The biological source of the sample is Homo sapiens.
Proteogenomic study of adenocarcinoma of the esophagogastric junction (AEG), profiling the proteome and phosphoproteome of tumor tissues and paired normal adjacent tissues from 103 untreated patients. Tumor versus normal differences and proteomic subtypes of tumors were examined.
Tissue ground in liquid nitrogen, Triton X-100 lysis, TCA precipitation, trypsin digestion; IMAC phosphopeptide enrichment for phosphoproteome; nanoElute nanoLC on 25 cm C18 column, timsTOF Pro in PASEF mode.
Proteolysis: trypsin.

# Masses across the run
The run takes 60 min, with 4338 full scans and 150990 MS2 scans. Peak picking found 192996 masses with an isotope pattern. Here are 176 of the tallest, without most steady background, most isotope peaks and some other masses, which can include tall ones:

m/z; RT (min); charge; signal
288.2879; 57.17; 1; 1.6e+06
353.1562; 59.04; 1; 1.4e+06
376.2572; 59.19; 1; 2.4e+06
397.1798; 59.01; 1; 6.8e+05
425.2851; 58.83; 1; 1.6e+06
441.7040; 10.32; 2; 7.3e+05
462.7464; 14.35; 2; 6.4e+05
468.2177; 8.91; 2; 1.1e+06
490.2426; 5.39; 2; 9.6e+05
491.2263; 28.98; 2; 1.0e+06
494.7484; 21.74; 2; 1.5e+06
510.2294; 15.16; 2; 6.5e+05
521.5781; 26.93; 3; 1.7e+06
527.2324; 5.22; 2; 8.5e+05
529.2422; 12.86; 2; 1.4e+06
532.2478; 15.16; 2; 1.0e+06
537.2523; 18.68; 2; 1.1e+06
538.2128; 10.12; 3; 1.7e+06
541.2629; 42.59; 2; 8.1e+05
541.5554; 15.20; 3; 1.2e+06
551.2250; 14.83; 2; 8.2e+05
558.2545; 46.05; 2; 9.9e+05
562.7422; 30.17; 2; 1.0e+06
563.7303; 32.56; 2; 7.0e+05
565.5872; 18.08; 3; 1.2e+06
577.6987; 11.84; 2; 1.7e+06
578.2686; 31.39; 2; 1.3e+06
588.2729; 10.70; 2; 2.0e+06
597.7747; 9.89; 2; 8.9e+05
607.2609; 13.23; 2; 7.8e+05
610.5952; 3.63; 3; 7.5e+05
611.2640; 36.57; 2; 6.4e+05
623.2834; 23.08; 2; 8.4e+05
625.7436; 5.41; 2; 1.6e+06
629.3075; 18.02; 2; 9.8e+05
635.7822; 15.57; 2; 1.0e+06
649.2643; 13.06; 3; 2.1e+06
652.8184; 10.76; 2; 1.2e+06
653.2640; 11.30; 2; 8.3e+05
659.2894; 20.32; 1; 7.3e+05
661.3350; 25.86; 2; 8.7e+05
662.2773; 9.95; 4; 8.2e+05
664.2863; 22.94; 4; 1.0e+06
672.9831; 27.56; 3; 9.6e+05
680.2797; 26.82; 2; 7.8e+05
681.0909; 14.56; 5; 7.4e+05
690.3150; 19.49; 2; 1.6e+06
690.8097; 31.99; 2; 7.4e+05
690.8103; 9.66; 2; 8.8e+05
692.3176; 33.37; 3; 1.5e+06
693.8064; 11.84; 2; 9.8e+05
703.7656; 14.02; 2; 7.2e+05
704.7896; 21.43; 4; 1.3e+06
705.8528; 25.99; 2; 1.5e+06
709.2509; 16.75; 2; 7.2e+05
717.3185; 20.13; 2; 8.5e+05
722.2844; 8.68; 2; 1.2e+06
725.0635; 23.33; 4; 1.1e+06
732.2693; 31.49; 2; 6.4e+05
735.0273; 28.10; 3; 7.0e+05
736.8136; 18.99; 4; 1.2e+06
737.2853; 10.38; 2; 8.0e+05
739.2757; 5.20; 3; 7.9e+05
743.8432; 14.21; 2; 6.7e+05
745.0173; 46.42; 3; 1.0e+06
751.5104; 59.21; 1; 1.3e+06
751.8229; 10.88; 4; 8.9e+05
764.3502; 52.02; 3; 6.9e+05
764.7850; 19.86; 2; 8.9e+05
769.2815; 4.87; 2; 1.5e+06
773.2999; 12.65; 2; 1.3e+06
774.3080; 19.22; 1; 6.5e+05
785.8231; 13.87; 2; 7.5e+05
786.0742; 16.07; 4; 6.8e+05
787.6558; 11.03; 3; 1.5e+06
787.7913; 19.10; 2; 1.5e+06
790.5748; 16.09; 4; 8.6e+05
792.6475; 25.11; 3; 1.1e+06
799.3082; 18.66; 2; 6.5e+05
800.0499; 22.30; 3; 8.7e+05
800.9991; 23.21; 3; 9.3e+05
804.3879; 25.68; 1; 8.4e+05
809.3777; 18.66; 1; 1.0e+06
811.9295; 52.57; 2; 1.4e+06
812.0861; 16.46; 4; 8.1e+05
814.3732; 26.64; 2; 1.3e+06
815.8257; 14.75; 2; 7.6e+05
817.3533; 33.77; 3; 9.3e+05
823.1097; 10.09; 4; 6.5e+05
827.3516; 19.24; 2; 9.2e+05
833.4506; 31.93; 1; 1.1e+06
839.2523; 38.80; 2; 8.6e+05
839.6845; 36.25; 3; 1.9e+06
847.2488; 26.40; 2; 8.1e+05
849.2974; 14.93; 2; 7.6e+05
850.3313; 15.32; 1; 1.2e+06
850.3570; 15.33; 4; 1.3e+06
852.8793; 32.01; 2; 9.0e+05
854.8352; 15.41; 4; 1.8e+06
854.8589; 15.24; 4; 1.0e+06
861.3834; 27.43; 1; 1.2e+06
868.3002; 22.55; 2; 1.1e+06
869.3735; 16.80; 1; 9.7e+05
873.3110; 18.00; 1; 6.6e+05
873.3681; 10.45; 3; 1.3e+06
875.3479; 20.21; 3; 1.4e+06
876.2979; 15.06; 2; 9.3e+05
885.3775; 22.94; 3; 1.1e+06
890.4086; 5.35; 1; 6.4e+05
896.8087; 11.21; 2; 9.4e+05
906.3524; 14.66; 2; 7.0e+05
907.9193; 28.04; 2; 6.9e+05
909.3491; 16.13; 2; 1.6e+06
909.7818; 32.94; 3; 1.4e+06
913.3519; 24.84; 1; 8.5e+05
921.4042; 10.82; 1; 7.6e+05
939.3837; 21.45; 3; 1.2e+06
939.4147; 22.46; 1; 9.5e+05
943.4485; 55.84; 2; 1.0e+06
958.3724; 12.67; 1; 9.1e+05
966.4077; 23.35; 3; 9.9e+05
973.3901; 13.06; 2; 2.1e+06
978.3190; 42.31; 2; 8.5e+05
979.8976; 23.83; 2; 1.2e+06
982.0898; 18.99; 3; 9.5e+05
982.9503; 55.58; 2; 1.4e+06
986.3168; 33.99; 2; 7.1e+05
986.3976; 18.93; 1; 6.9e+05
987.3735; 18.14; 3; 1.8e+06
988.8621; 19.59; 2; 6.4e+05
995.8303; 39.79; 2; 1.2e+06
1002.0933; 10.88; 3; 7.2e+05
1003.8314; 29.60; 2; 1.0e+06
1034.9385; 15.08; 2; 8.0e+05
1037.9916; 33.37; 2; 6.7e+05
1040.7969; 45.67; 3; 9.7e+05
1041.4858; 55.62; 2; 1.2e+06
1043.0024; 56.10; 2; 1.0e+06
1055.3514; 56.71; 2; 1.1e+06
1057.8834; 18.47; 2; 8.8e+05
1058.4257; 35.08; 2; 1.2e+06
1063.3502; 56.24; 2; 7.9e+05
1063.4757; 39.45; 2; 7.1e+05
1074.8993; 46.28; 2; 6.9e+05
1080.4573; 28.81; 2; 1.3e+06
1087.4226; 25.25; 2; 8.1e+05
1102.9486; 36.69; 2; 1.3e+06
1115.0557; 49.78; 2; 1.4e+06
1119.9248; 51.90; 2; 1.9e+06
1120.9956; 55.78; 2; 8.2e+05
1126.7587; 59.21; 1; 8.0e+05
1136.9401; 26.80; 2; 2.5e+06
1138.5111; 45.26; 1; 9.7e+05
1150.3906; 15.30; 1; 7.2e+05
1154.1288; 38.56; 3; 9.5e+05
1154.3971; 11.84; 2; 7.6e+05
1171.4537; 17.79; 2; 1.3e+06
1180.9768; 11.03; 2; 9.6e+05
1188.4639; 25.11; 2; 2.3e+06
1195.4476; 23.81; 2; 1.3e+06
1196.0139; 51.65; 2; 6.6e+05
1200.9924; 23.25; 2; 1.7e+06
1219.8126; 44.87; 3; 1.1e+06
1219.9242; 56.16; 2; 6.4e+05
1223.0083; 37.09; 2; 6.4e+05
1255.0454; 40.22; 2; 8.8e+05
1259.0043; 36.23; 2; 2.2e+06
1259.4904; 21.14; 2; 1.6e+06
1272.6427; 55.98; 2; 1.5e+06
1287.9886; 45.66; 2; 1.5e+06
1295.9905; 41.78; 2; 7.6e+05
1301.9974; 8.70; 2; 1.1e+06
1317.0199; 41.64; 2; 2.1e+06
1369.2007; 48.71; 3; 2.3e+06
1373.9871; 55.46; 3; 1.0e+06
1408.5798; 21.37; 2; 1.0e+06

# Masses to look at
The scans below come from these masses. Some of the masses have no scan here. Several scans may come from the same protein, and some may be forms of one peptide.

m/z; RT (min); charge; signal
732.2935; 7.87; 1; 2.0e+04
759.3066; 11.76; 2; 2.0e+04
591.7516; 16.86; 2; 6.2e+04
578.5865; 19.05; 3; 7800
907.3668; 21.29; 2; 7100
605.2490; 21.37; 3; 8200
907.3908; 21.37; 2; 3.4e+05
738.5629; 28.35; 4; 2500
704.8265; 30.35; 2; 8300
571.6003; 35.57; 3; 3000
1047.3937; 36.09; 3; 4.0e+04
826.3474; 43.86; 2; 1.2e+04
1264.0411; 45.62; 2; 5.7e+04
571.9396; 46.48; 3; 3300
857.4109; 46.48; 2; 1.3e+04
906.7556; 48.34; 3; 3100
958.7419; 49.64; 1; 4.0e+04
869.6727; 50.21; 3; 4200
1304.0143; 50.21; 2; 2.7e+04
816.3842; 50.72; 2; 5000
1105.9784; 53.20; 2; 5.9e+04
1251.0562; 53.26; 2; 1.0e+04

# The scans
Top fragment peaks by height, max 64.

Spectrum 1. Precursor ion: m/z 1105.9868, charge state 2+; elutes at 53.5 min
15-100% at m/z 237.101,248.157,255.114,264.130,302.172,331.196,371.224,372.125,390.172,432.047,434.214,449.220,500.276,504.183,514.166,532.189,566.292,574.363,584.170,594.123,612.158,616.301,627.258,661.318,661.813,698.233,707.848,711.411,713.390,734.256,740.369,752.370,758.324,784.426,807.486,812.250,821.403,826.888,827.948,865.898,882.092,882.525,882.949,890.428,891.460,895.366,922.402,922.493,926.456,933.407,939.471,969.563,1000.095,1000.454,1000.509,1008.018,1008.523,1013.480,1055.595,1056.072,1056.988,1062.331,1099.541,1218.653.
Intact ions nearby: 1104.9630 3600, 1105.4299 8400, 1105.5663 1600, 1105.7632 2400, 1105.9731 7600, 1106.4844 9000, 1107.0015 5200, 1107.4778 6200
Annotated peaks:
248.157 y2+
532.189 b5-H3PO4+
574.363 y5+
612.158 b5-H2O+
711.411 y6+
807.486 y7-NH3+
812.250 b7-H2O+
895.366 b8-H3PO4+
1013.480 y18-H2O++
1055.595 y10+
1056.988 parent-H3PO4++
1218.653 y11+
Match: S(+79.97)PS(+79.97)PTLSYYSSGLHNIVTK
Probability: 45%
Competing matches: S(+79.97)PSPT(+79.97)LSYYSSGLHNIVTK (30%); S(+79.97)PSPTLS(+79.97)YYSSGLHNIVTK (10%); something else (15%)
Too few site-determining ions to place the modification firmly.
From: a variant or close relative of GRB2-associated and regulator of MAPK protein 1 (GAREM1, Q9H706)

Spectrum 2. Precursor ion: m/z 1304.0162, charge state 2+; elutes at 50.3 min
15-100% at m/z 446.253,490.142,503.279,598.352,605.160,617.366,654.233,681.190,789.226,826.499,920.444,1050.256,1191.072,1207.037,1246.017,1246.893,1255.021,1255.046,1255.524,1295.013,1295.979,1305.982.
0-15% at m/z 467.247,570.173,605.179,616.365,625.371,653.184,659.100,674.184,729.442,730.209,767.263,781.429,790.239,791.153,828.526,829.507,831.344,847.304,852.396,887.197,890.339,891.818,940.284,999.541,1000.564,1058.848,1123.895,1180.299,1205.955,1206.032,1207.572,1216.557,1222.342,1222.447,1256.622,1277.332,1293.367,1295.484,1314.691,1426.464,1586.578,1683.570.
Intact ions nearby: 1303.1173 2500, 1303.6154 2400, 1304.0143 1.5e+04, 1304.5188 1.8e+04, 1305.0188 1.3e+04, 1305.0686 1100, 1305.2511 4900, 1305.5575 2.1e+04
Annotated peaks:
446.253 y4+
490.142 b5+
503.279 y5+
598.352 y6-H2O+
605.179 b6+
616.365 y6+
674.184 b7-H3PO4+
729.442 y7+
789.226 b8-H3PO4+
826.499 y8+
852.396 y16-NH3++
887.197 b8+
1050.256 b9+
1222.447 b23-NH3++
1255.021 parent-H3PO4++
1255.524 parent-H3PO4++ iso1
1293.367 b11+
1295.013 parent-H2O++
1295.484 parent-NH3++
1295.979 parent-NH3++ iso1
1314.691 y13+
1683.570 b16-H3PO4+
Match: HGS(+79.97)GADS(+79.97)DYENTQSGDPLLGLEGK
Probability: 90%
From: ARF GTPase-activating protein GIT1 (GIT1, Q9Y2X7)

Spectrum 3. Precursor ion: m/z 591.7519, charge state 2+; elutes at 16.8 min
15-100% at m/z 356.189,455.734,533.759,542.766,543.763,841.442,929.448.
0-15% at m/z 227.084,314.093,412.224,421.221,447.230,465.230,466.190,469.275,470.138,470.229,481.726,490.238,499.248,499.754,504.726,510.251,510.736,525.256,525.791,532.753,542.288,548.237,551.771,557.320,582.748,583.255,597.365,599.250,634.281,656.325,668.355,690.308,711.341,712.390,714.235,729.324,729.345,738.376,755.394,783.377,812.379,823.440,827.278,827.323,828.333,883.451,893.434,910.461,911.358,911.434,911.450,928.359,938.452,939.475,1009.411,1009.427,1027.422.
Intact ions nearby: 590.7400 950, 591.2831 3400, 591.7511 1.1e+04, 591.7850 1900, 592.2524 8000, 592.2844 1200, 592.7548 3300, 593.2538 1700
Annotated peaks:
356.189 y3+
412.224 y7-H2O++
421.221 y7++
455.734 y8-H3PO4++
465.230 b9-H3PO4++
469.275 y4+
499.248 y9-H3PO4++
504.726 y8++
542.766 parent-H3PO4++
548.237 y9++
582.748 parent-H2O++
583.255 parent-H2O++ iso1
597.365 y5+
712.390 y6+
714.235 b6+
729.345 b7-H3PO4+
823.440 y7-H2O+
827.323 b7+
841.442 y7+
910.461 y8-H3PO4+
928.359 b8+
929.448 b9-H3PO4+
1009.427 b9-H2O+
1027.422 b9+
Match: SSS(+79.97)EDKITVH
Probability: 98%
From: Adrenodoxin, mitochondrial (FDX1, P10109)

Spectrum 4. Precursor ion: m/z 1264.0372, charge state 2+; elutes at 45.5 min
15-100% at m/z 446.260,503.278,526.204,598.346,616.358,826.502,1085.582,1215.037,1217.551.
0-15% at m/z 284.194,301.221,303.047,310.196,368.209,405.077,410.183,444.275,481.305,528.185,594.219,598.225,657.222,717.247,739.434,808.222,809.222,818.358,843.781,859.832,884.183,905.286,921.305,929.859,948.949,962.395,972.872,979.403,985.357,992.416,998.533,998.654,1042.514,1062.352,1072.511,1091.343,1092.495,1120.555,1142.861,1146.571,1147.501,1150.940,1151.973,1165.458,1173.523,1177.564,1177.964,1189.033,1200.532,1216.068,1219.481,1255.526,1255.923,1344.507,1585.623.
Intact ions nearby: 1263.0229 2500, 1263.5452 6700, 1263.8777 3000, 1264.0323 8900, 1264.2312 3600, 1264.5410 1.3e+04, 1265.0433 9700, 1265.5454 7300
Against scan 2, the neutral mass is about 79.96 Da lighter. Recurring here: that scan's y4+, y5+, y6+ and y8+. Moved by the same mass: scan 2's b5+ to 410.183.
Annotated peaks:
284.194 internal LLG
410.183 b5+
446.260 y4+
503.278 y5+
594.219 b7-H3PO4+
598.346 y6-H2O+
616.358 y6+
826.502 y8+
992.416 b20-H3PO4++
998.533 y10+
1085.582 y11+
1215.037 parent-H3PO4++
1255.526 parent-NH3++
1344.507 b13-H3PO4+
Match: HGSGADS(+79.97)DYENTQSGDPLLGLEGK
Probability: 70%
Competing matches: HGS(+79.97)GADSDYENTQSGDPLLGLEGK (10%); HGSGADSDYENT(+79.97)QSGDPLLGLEGK (5%)
Too few site-determining ions to place the modification firmly.
From: ARF GTPase-activating protein GIT1 (GIT1, Q9Y2X7)

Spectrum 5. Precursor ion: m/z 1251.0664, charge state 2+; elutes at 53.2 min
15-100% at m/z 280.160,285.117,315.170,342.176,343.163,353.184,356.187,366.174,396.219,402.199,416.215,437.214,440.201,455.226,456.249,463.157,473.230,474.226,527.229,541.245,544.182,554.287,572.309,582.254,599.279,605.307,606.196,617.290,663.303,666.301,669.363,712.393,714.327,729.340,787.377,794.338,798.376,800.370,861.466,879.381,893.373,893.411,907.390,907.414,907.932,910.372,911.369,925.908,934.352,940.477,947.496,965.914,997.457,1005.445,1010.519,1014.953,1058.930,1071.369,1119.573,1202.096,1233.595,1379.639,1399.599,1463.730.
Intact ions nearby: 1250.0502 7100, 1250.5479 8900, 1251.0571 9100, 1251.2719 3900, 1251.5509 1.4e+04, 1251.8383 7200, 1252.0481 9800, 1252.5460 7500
Annotated peaks:
315.170 b4+
402.199 b5+
455.226 b6-H2O+
473.230 b6+
554.287 b7-H2O+
572.309 b7+
663.303 y6+
669.363 b8+
910.372 y8+
911.369 y8+ iso1
1005.445 y9-H2O+
1014.953 y18++
1202.096 parent-H3PO4++
1233.595 y11+
Match: GVSASAVPFTPSS(+79.97)PLLSC(+57.02)SQEGSR
Probability: 45%
Competing matches: GVSASAVPFT(+79.97)PSSPLLSC(+57.02)SQEGSR (35%); GVSASAVPFTPS(+79.97)SPLLSC(+57.02)SQEGSR (10%)
Too few site-determining ions to place the modification firmly.
From: ARF GTPase-activating protein GIT1 (GIT1, Q9Y2X7)

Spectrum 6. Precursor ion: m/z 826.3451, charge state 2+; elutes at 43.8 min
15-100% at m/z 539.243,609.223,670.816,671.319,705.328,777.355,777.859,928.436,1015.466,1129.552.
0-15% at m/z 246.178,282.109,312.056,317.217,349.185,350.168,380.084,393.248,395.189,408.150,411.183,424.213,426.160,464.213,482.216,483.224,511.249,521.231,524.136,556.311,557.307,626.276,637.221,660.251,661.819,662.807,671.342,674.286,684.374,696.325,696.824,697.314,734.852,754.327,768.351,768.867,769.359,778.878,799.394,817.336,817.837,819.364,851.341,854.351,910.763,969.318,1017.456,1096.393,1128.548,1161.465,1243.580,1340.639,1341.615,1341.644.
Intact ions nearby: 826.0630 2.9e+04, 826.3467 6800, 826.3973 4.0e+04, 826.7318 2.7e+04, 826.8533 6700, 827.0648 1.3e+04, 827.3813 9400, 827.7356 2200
Annotated peaks:
246.178 y2+
312.056 b3+
380.084 internal S(+79.97)PD
393.248 y3+
426.160 b5-H3PO4+
524.136 b5+
539.243 b6-H3PO4+
556.311 y4+
609.223 a6+
626.276 b7-H3PO4+
637.221 b6+
661.819 y11-H2O++
670.816 y11++
671.319 y11++ iso1
684.374 y5+
705.328 y12-H3PO4++
754.327 y12++
777.355 parent-H3PO4++
777.859 parent-H3PO4++ iso1
799.394 y6+
817.336 parent-H2O++
817.837 parent-NH3++
928.436 y7+
1015.466 y8+
1096.393 b10+
1128.548 y9+
1161.465 b11-H3PO4+
1243.580 y10+
1340.639 y11+
1341.644 y11+ iso1
Match: SGS(+79.97)PDLSEDQYFVK
Probability: 98%
From: GRB2-associated and regulator of MAPK protein 1 (GAREM1, Q9H706)

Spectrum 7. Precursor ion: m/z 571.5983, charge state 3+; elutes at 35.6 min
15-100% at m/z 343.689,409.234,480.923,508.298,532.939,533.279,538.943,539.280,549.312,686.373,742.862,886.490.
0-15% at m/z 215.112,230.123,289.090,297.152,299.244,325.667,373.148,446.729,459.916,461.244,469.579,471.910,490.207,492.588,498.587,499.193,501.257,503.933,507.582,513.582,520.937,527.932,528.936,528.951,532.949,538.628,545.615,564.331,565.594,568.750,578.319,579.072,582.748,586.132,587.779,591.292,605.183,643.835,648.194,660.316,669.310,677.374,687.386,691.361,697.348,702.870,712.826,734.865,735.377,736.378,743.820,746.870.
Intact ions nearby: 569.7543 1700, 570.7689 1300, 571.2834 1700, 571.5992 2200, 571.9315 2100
Annotated peaks:
343.689 y5++
538.943 parent-H3PO4+++
539.280 parent-H3PO4+++ iso1
549.312 y4+
564.331 y9++
565.594 parent-H2O+++
582.748 b10++
586.132 b5+
677.374 y11-H2O++
686.373 y5+
712.826 b12++
886.490 y7+
Match: S(+79.97)SSEDKITVHFINR
Probability: 30%
Competing matches: SSS(+79.97)EDKITVHFINR (30%); SS(+79.97)SEDKITVHFINR (30%)
Too few site-determining ions to place the modification firmly.
From: Adrenodoxin, mitochondrial (FDX1, P10109)

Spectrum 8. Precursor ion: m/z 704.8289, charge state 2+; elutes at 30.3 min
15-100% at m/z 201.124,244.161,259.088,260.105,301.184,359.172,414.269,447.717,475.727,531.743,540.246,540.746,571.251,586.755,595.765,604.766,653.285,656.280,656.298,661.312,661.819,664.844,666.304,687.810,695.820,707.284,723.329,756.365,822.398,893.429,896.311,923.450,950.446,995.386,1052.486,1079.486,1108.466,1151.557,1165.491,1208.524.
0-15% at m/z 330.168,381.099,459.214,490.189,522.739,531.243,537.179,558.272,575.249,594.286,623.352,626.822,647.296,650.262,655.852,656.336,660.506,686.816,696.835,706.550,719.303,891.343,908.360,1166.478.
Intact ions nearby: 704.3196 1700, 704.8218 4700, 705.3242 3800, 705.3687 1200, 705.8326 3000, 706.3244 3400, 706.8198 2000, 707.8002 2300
Annotated peaks:
201.124 b2+
244.161 y2+
301.184 y3+
330.168 b3+
414.269 y4+
459.214 b4+
475.727 y8++
531.243 y9-H2O++
531.743 y9-NH3++
540.246 y9++
540.746 y9++ iso1
595.765 y10-H2O++
604.766 y10++
653.285 b6+
655.852 parent-H3PO4++
661.312 y11++
661.819 y11++ iso1
695.820 parent-H2O++
756.365 y6+
893.429 y7+
896.311 b7+
950.446 y8+
995.386 b8+
1079.486 y9+
1108.466 b9+
1165.491 b10+
1208.524 y10+
Match: SLEEGHY(+79.97)VIGPK
Probability: 99%
From: GRB2-associated and regulator of MAPK protein 1 (GAREM1, Q9H706)

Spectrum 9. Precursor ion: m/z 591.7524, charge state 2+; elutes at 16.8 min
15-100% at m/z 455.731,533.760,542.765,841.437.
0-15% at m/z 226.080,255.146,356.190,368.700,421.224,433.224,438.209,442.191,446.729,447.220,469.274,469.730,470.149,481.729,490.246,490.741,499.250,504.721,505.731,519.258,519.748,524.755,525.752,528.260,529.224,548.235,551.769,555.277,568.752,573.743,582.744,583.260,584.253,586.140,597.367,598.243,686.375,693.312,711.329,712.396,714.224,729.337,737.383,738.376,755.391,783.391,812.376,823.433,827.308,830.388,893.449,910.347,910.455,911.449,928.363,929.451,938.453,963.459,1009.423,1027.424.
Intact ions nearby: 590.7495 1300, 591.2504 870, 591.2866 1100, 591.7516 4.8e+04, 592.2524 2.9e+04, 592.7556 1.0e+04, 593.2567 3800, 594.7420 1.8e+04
Same precursor as scan 3 and at about the same time. The peaks in common include that scan's y3+, y4+, y5+, y6+, y7+, y7++, y8++ and y9++.
Annotated peaks:
255.146 y2+
356.190 y3+
421.224 y7++
455.731 y8-H3PO4++
469.274 y4+
499.250 y9-H3PO4++
504.721 y8++
542.765 parent-H3PO4++
548.235 y9++
582.744 parent-H2O++
586.140 b5+
597.367 y5+
712.396 y6+
714.224 b6+
729.337 b7-H3PO4+
823.433 y7-H2O+
827.308 b7+
830.388 b8-H3PO4+
841.437 y7+
910.347 b8-H2O+
910.455 y8-H3PO4+
928.363 b8+
929.451 b9-H3PO4+
1009.423 b9-H2O+
1027.424 b9+
Match: SSS(+79.97)EDKITVH
Probability: 99%
From: Adrenodoxin, mitochondrial (FDX1, P10109)

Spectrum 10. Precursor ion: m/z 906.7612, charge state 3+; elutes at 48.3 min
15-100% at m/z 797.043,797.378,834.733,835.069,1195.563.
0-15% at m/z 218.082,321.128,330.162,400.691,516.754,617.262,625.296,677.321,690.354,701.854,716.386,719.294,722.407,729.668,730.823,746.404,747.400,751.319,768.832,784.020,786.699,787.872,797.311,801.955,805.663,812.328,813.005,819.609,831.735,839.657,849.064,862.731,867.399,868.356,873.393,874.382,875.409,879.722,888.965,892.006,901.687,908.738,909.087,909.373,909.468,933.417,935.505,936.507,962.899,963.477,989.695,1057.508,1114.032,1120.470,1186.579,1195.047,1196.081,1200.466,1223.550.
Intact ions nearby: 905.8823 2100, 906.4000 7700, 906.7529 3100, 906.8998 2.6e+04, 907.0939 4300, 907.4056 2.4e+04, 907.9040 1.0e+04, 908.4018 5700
Annotated peaks:
330.162 b3+
746.404 y13++
797.043 y19+++
797.378 y19+++ iso1
935.505 y8+
936.507 y8+ iso1
1195.047 y19++
Match: SELPY(+79.97)EELWLEEGKPSHQPLTR
Probability: 35%
Competing matches: S(+79.97)ELPYEELWLEEGKPSHQPLTR (25%); something else (40%)
Too few site-determining ions to place the modification firmly.
From: GRB2-associated and regulator of MAPK protein 1 (GAREM1, Q9H706), if the peptide is right

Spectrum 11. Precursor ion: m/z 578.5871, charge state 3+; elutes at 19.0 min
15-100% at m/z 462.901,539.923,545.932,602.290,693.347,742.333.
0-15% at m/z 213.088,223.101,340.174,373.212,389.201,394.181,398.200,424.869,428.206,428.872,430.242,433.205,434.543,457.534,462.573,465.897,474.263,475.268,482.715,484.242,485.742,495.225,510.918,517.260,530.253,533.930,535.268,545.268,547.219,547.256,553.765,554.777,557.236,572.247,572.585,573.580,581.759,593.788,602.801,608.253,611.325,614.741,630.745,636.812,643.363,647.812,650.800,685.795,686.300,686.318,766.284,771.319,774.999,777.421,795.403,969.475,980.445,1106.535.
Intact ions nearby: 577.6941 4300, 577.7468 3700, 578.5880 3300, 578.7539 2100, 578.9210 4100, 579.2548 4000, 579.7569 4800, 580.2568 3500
Annotated peaks:
373.212 y3+
389.201 y7-H2O++
398.200 y7++
433.205 b4-H3PO4+
474.263 y4+
495.225 y13+++
530.253 b5-H3PO4+
545.932 parent-H3PO4+++
553.765 y10++
572.585 parent-H2O+++
581.759 b11-H3PO4++
593.788 y11-NH3++
602.290 y11++
611.325 y5+
630.745 b11++
636.812 y12-H3PO4++
685.795 y12++
686.300 y12++ iso1
693.347 y13-H3PO4++
742.333 y13++
771.319 b14-H2O++
795.403 y7+
969.475 y9+
1106.535 y10+
Match: SYIS(+79.97)PHSSPSHTPTR
Probability: 99%
From: Autophagy-related protein 2 homolog B (ATG2B, Q96BY7)

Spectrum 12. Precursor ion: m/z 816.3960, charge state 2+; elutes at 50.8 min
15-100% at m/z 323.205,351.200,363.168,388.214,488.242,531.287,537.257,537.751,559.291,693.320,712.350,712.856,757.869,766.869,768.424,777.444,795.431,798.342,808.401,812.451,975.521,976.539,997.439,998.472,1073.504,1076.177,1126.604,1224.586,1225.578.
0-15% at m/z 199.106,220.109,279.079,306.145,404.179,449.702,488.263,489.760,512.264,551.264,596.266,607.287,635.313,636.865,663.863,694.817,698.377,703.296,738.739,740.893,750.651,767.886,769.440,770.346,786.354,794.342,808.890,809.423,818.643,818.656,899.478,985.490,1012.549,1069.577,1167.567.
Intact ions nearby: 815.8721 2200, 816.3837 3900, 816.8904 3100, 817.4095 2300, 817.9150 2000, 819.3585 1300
Annotated peaks:
306.145 b3+
351.200 internal PGPV
363.168 b4+
488.242 y4+
488.263 y9-H3PO4++
531.287 a6+
537.257 y9++
559.291 b6+
635.313 y11++
698.377 y6+
712.350 y13++
795.431 y7+
975.521 y9-H3PO4+
1073.504 y9+
1224.586 b12-NH3+
Match: (-17.03)-QPPGPVPT(+79.97)PPLPSER
Probability: 99%
From: ARF GTPase-activating protein GIT1 (GIT1, Q9Y2X7)

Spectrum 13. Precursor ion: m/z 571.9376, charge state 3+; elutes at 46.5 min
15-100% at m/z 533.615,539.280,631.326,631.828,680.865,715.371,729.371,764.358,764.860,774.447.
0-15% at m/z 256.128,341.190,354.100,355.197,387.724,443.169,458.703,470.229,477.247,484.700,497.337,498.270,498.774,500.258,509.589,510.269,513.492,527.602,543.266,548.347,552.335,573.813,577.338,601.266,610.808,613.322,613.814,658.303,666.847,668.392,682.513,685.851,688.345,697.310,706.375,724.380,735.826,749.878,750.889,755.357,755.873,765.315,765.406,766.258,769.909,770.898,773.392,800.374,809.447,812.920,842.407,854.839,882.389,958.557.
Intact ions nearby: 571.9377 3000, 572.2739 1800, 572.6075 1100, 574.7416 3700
Annotated peaks:
256.128 b3-H3PO4+
341.190 internal SRP
354.100 b3+
355.197 b4-H3PO4+
387.724 y6++
470.229 b5-H3PO4+
539.280 parent-H3PO4+++
548.347 y4+
573.813 y9++
631.326 y10++
631.828 y10++ iso1
680.865 y11++
715.371 y12-H3PO4++
755.357 y12-H2O++
764.358 y12++
764.860 y12++ iso1
766.258 b7-H2O+
774.447 y6+
842.407 b8-H3PO4+
Match: SVS(+79.97)VDESRPELIFR
Probability: 90%
From: Autophagy-related protein 2 homolog B (ATG2B, Q96BY7)

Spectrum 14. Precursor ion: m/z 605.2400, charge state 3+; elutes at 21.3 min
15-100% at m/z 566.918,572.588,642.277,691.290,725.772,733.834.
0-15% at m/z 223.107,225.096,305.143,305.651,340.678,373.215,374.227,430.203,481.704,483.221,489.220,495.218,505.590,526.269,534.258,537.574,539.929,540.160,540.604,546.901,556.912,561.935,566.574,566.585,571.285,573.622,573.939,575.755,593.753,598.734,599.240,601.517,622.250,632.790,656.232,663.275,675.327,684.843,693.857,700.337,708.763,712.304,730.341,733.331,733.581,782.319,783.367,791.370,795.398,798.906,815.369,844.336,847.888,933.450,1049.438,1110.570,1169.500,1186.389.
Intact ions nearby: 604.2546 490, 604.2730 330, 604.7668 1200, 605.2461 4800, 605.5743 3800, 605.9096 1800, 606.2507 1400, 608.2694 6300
Relative to scan 11, the neutral mass is about 79.96 Da heavier. Shared peaks include scan 11's y3+. Moved by the same mass, divided by the ion's charge: that scan's y5+ to 691.290, y9+ to 1049.438, y10++ to 593.753, y11++ to 642.277, y12++ to 725.772.
Annotated peaks:
223.107 a2+
340.678 y6-H3PO4++
373.215 y3+
481.704 y8++
572.588 parent-H3PO4+++
593.753 y10++
599.240 parent-H2O+++
642.277 y11++
691.290 y5+
725.772 y12++
733.331 y13-H3PO4++
782.319 y13++
1049.438 y9+
Match: SYIS(+79.97)PHSSPSHT(+79.97)PTR
Probability: 75%
Competing matches: SYIS(+79.97)PHSS(+79.97)PSHTPTR (15%)
Too few site-determining ions to place the modification firmly.
From: Autophagy-related protein 2 homolog B (ATG2B, Q96BY7)

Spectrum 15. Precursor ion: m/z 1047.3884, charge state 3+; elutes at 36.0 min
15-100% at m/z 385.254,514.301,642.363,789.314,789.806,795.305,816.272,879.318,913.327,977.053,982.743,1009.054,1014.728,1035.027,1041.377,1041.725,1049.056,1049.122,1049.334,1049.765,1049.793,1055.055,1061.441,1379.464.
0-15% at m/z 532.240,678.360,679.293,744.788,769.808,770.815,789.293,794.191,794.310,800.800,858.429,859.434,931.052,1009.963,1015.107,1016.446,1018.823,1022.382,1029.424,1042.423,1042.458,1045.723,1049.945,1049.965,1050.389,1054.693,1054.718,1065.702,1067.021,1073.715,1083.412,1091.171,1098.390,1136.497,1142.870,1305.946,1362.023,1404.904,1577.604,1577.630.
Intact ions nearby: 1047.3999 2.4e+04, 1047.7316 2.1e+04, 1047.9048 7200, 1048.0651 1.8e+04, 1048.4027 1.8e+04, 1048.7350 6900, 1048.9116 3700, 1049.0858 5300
Annotated peaks:
385.254 y3+
514.301 y4+
642.363 y5+
679.293 y12-H3PO4++
744.788 b13-H3PO4++
794.310 b14-H3PO4++
858.429 y7+
913.327 b16-H3PO4++
1014.728 parent-H3PO4+++
1041.377 parent-H2O+++
1041.725 parent-NH3+++
Match: S(+79.97)QSDLDDQHDYDSVAS(+79.97)DEDTDQEPLR
Probability: 45%
Competing matches: SQS(+79.97)DLDDQHDYDSVAS(+79.97)DEDTDQEPLR (25%); SQSDLDDQHDYDS(+79.97)VAS(+79.97)DEDTDQEPLR (15%); something else (15%)
Too few site-determining ions to place the modification firmly.
From: ARF GTPase-activating protein GIT1 (GIT1, Q9Y2X7)

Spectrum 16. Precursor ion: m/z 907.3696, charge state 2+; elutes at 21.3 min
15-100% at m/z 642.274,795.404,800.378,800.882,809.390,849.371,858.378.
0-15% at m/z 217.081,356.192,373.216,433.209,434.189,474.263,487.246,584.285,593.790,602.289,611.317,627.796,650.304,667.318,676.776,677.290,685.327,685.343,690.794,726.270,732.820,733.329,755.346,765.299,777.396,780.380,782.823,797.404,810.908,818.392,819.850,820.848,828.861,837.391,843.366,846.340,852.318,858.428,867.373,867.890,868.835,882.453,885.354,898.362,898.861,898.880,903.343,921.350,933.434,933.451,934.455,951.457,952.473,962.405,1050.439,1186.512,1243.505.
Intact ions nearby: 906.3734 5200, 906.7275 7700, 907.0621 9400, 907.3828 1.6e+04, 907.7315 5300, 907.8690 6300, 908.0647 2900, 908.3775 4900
Relative to scan 11, this peptide measures about 79.99 Da heavier. The peaks in common include scan 11's y3+, y4+, y5+ and y7+. Moved by the same mass, divided by the ion's charge: scan 11's y10+ to 1186.512, y11++ to 642.274.
Annotated peaks:
356.192 y3-NH3+
373.216 y3+
433.209 b4-H3PO4+
474.263 y4+
611.317 y5+
642.274 y11++
667.318 b6-H3PO4+
676.776 y12-H3PO4++
733.329 y13-H3PO4++
765.299 b6+
777.396 y7-H2O+
795.404 y7+
852.318 b7+
858.378 parent-H3PO4++
898.362 parent-H2O++
898.861 parent-NH3++
921.350 b8-H3PO4+
951.457 y9-H3PO4+
962.405 y8+
1186.512 y10+
Match: SYIS(+79.97)PHSS(+79.97)PSHTPTR
Probability: 98%
From: Autophagy-related protein 2 homolog B (ATG2B, Q96BY7)

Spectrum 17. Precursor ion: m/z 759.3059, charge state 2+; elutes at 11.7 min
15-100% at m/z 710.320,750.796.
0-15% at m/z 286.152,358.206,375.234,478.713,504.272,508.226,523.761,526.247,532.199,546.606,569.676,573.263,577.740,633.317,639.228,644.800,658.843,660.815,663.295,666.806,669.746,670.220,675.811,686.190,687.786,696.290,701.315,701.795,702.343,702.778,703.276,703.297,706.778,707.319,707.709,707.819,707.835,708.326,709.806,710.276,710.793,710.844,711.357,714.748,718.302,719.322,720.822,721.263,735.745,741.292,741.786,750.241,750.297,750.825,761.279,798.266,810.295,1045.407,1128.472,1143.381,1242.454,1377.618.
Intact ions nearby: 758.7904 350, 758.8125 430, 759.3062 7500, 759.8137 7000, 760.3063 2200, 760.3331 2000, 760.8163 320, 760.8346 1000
Annotated peaks:
358.206 y3-NH3+
375.234 y3+
478.713 y7++
504.272 y4+
523.761 y9-H3PO4++
633.317 y5+
701.795 y11++
702.343 y6-H3PO4+
710.320 parent-H3PO4++
718.302 b6+
750.297 parent-H2O++
750.796 parent-NH3++
1045.407 b9-H3PO4+
1143.381 b9+
1242.454 b10+
Match: DEESTRS(+79.97)EEVTR
Probability: 90%
Competing matches: DEES(+79.97)TRSEEVTR (5%)
Too few site-determining ions to place the modification firmly.
From: BAG family molecular chaperone regulator 1 (BAG1, Q99933)

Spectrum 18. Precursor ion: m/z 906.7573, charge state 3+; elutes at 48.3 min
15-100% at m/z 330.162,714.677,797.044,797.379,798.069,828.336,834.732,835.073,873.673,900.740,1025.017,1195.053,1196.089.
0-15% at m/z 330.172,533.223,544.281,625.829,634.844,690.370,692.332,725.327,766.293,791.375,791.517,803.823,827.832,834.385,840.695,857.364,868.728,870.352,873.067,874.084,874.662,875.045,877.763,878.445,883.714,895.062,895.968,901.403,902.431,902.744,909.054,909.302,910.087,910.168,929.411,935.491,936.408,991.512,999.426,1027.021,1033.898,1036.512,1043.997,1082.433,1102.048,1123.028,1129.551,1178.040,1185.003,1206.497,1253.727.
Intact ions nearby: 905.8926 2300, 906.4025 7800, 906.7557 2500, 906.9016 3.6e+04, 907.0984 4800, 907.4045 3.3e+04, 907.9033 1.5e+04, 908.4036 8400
Annotated peaks:
330.162 b3+
834.732 y20+++
835.073 y20+++ iso1
874.084 parent-H3PO4+++
895.968 y15++
900.740 parent-H2O+++
935.491 y8+
1025.017 y17++
1195.053 y19++
Match: SELPY(+79.97)EELWLEEGKPSHQPLTR
Probability: 60%
Competing matches: something else (40%)
From: GRB2-associated and regulator of MAPK protein 1 (GAREM1, Q9H706), if the peptide is right

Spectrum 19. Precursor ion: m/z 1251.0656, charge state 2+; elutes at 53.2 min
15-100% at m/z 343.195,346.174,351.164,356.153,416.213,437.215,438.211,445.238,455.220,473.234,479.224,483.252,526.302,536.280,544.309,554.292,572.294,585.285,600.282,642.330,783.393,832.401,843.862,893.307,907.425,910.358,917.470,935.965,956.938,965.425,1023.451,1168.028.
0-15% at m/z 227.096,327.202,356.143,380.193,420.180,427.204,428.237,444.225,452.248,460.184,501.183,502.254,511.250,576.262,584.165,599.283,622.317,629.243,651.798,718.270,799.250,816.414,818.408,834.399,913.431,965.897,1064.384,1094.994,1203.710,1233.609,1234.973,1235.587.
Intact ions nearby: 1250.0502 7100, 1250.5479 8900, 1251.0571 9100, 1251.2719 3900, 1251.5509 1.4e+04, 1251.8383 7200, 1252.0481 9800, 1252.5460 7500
Annotated peaks:
346.174 internal PFT
445.238 a6+
455.220 b6-H2O+
473.234 b6+
544.309 a7+
554.292 b7-H2O+
572.294 b7+
576.262 y5+
651.798 y12-H3PO4++
816.414 b9+
910.358 y8+
917.470 b10+
965.425 y17++
1023.451 y9+
1233.609 y11+
Match: GVSASAVPFTPSS(+79.97)PLLSC(+57.02)SQEGSR
Probability: 65%
Competing matches: GVSASAVPFTPS(+79.97)SPLLSC(+57.02)SQEGSR (20%)
Too few site-determining ions to place the modification firmly.
From: ARF GTPase-activating protein GIT1 (GIT1, Q9Y2X7)

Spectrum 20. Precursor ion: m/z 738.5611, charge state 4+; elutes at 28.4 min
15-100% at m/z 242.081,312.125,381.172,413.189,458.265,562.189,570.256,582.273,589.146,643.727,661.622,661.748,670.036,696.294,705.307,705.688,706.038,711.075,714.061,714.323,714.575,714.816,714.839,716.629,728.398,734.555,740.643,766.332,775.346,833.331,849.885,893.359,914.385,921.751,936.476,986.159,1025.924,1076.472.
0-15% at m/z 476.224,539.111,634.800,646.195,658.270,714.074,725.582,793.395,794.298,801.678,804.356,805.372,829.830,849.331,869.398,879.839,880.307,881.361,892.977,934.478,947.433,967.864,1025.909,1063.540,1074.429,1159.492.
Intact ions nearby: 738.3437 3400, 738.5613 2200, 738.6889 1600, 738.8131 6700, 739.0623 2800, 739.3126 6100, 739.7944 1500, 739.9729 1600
Annotated peaks:
413.189 b3+
458.265 y4+
634.800 b10-H2O++
714.074 parent-H3PO4++++
716.629 y18+++
793.395 y7-H3PO4+
804.356 b6+
833.331 y14++
1025.924 y17++
1074.429 y18++
Match: FQHEVYPPC(+57.02)KPDC(+57.02)DSSLS(+79.97)EHPVSR
Probability: 65%
Competing matches: FQHEVYPPC(+57.02)KPDC(+57.02)DS(+79.97)SLSEHPVSR (15%); FQHEVYPPC(+57.02)KPDC(+57.02)DSS(+79.97)LSEHPVSR (10%)
Too few site-determining ions to place the modification firmly.
From: Autophagy-related protein 2 homolog B (ATG2B, Q96BY7)

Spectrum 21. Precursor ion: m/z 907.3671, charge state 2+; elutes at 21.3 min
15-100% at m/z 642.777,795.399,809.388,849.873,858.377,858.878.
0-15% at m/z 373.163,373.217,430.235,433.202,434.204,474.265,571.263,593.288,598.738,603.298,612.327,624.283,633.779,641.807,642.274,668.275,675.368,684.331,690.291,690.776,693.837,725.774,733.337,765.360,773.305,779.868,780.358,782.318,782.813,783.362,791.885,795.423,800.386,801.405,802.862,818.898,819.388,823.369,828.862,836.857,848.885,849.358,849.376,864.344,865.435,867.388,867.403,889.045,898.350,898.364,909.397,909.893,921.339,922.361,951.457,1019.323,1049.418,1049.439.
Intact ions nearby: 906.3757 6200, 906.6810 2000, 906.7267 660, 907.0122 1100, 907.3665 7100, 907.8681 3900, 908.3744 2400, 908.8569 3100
The same precursor as scan 16 and at about the same time. Recurring here: that scan's y3+, y4+, y7+ and y11++.
Annotated peaks:
373.217 y3+
433.202 b4-H3PO4+
474.265 y4+
593.288 y11-H3PO4++
642.274 y11++
642.777 y11++ iso1
725.774 y12++
733.337 y13-H3PO4++
773.305 y13-H2O++
782.318 y13++
782.813 y13++ iso1
795.399 y7+
858.377 parent-H3PO4++
858.878 parent-H3PO4++ iso1
898.364 parent-H2O++
921.339 b8-H3PO4+
951.457 y9-H3PO4+
1019.323 b8+
1049.439 y9+
Match: SYIS(+79.97)PHSS(+79.97)PSHTPTR
Probability: 85%
Competing matches: SYIS(+79.97)PHS(+79.97)SPSHTPTR (15%)
Too few site-determining ions to place the modification firmly.
From: Autophagy-related protein 2 homolog B (ATG2B, Q96BY7)

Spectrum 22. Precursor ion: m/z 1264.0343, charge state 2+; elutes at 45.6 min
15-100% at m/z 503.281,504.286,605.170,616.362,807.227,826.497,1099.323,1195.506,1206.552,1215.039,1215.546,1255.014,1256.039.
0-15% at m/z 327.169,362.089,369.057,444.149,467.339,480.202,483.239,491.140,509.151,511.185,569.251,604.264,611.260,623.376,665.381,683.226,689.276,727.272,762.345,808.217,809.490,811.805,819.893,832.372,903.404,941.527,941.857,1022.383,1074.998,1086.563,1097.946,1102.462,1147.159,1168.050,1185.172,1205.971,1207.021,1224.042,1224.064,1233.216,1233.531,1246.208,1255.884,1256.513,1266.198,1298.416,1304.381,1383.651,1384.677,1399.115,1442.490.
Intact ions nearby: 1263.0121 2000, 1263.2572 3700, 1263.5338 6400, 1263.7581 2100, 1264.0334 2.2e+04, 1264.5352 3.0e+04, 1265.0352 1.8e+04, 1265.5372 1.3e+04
Relative to scan 2, this peptide measures about 79.96 Da lighter. Recurring here: scan 2's b6+, y5+, y6+ and y8+. Shifted by that mass: scan 2's b8+ to 807.227.
Annotated peaks:
362.089 b3+
503.281 y5+
605.170 b6+
616.362 y6+
623.376 internal PLLGLE
807.227 b8+
809.490 y8-NH3+
826.497 y8+
941.527 y9+
1074.998 y21-NH3++
1097.946 b21++
1099.323 b10+
1195.506 y23++
1215.039 parent-H3PO4++
1215.546 parent-H3PO4++ iso1
1255.014 parent-H2O++
1442.490 b13+
Match: HGS(+79.97)GADSDYENTQSGDPLLGLEGK
Probability: 85%
Competing matches: something else (15%)
From: ARF GTPase-activating protein GIT1 (GIT1, Q9Y2X7)

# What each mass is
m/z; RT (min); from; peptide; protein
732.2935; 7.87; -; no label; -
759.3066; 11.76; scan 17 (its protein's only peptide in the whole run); DEESTRS(+79.97)EEVTR (site uncertain); BAG1 (rests on one peptide)
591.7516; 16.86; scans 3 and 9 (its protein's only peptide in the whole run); SSS(+79.97)EDKITVH; FDX1 (rests on one peptide)
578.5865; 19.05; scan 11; SYIS(+79.97)PHSSPSHTPTR; ATG2B
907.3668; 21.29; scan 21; SYIS(+79.97)PHSS(+79.97)PSHTPTR (site uncertain); ATG2B
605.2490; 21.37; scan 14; SYIS(+79.97)PHSSPSHT(+79.97)PTR (site uncertain); ATG2B
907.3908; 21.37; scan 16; SYIS(+79.97)PHSS(+79.97)PSHTPTR; ATG2B
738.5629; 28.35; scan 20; FQHEVYPPC(+57.02)KPDC(+57.02)DSSLS(+79.97)EHPVSR (site uncertain); ATG2B
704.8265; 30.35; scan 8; SLEEGHY(+79.97)VIGPK; GAREM1
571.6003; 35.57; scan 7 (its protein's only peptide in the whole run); S(+79.97)SSEDKITVHFINR (site uncertain); FDX1 (rests on one peptide)
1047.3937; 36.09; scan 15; S(+79.97)QSDLDDQHDYDSVAS(+79.97)DEDTDQEPLR (site uncertain); GIT1
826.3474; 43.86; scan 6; SGS(+79.97)PDLSEDQYFVK; GAREM1
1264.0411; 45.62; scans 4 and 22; HGS(+79.97)GADSDYENTQSGDPLLGLEGK; GIT1
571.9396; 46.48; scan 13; SVS(+79.97)VDESRPELIFR; ATG2B
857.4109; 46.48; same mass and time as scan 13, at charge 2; SVS(+79.97)VDESRPELIFR; ATG2B
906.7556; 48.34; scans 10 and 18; SELPY(+79.97)EELWLEEGKPSHQPLTR (uncertain); GAREM1, if the peptide is right
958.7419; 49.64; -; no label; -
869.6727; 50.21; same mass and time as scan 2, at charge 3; HGS(+79.97)GADS(+79.97)DYENTQSGDPLLGLEGK; GIT1
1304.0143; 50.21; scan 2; HGS(+79.97)GADS(+79.97)DYENTQSGDPLLGLEGK; GIT1
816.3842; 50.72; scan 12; (-17.03)-QPPGPVPT(+79.97)PPLPSER; GIT1
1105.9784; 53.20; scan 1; S(+79.97)PS(+79.97)PTLSYYSSGLHNIVTK (site uncertain); a variant or close relative of GAREM1
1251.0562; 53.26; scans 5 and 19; GVSASAVPFTPSS(+79.97)PLLSC(+57.02)SQEGSR (site uncertain); GIT1

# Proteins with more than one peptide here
- Scans 1, 6 and 8: 3 peptides of GRB2-associated and regulator of MAPK protein 1 (GAREM1, Q9H706) or of its close relatives. Scans 10 and 18 may belong here too.
- Scans 2, 4, 5, 12, 15, 19 and 22: 4 peptides of ARF GTPase-activating protein GIT1 (GIT1, Q9Y2X7). These scans cover residues 373-398, 473-487, 559-582 and 590-613 of its 761 residues.
- Scans 3, 7 and 9: 2 peptides of Adrenodoxin, mitochondrial (FDX1, P10109). These scans cover residues 61-74 of its 184 residues.
- Scans 11, 13, 14, 16, 20 and 21: 3 peptides of Autophagy-related protein 2 homolog B (ATG2B, Q96BY7). These scans cover residues 495-508, 1576-1590 and 1617-1640 of its 2078 residues.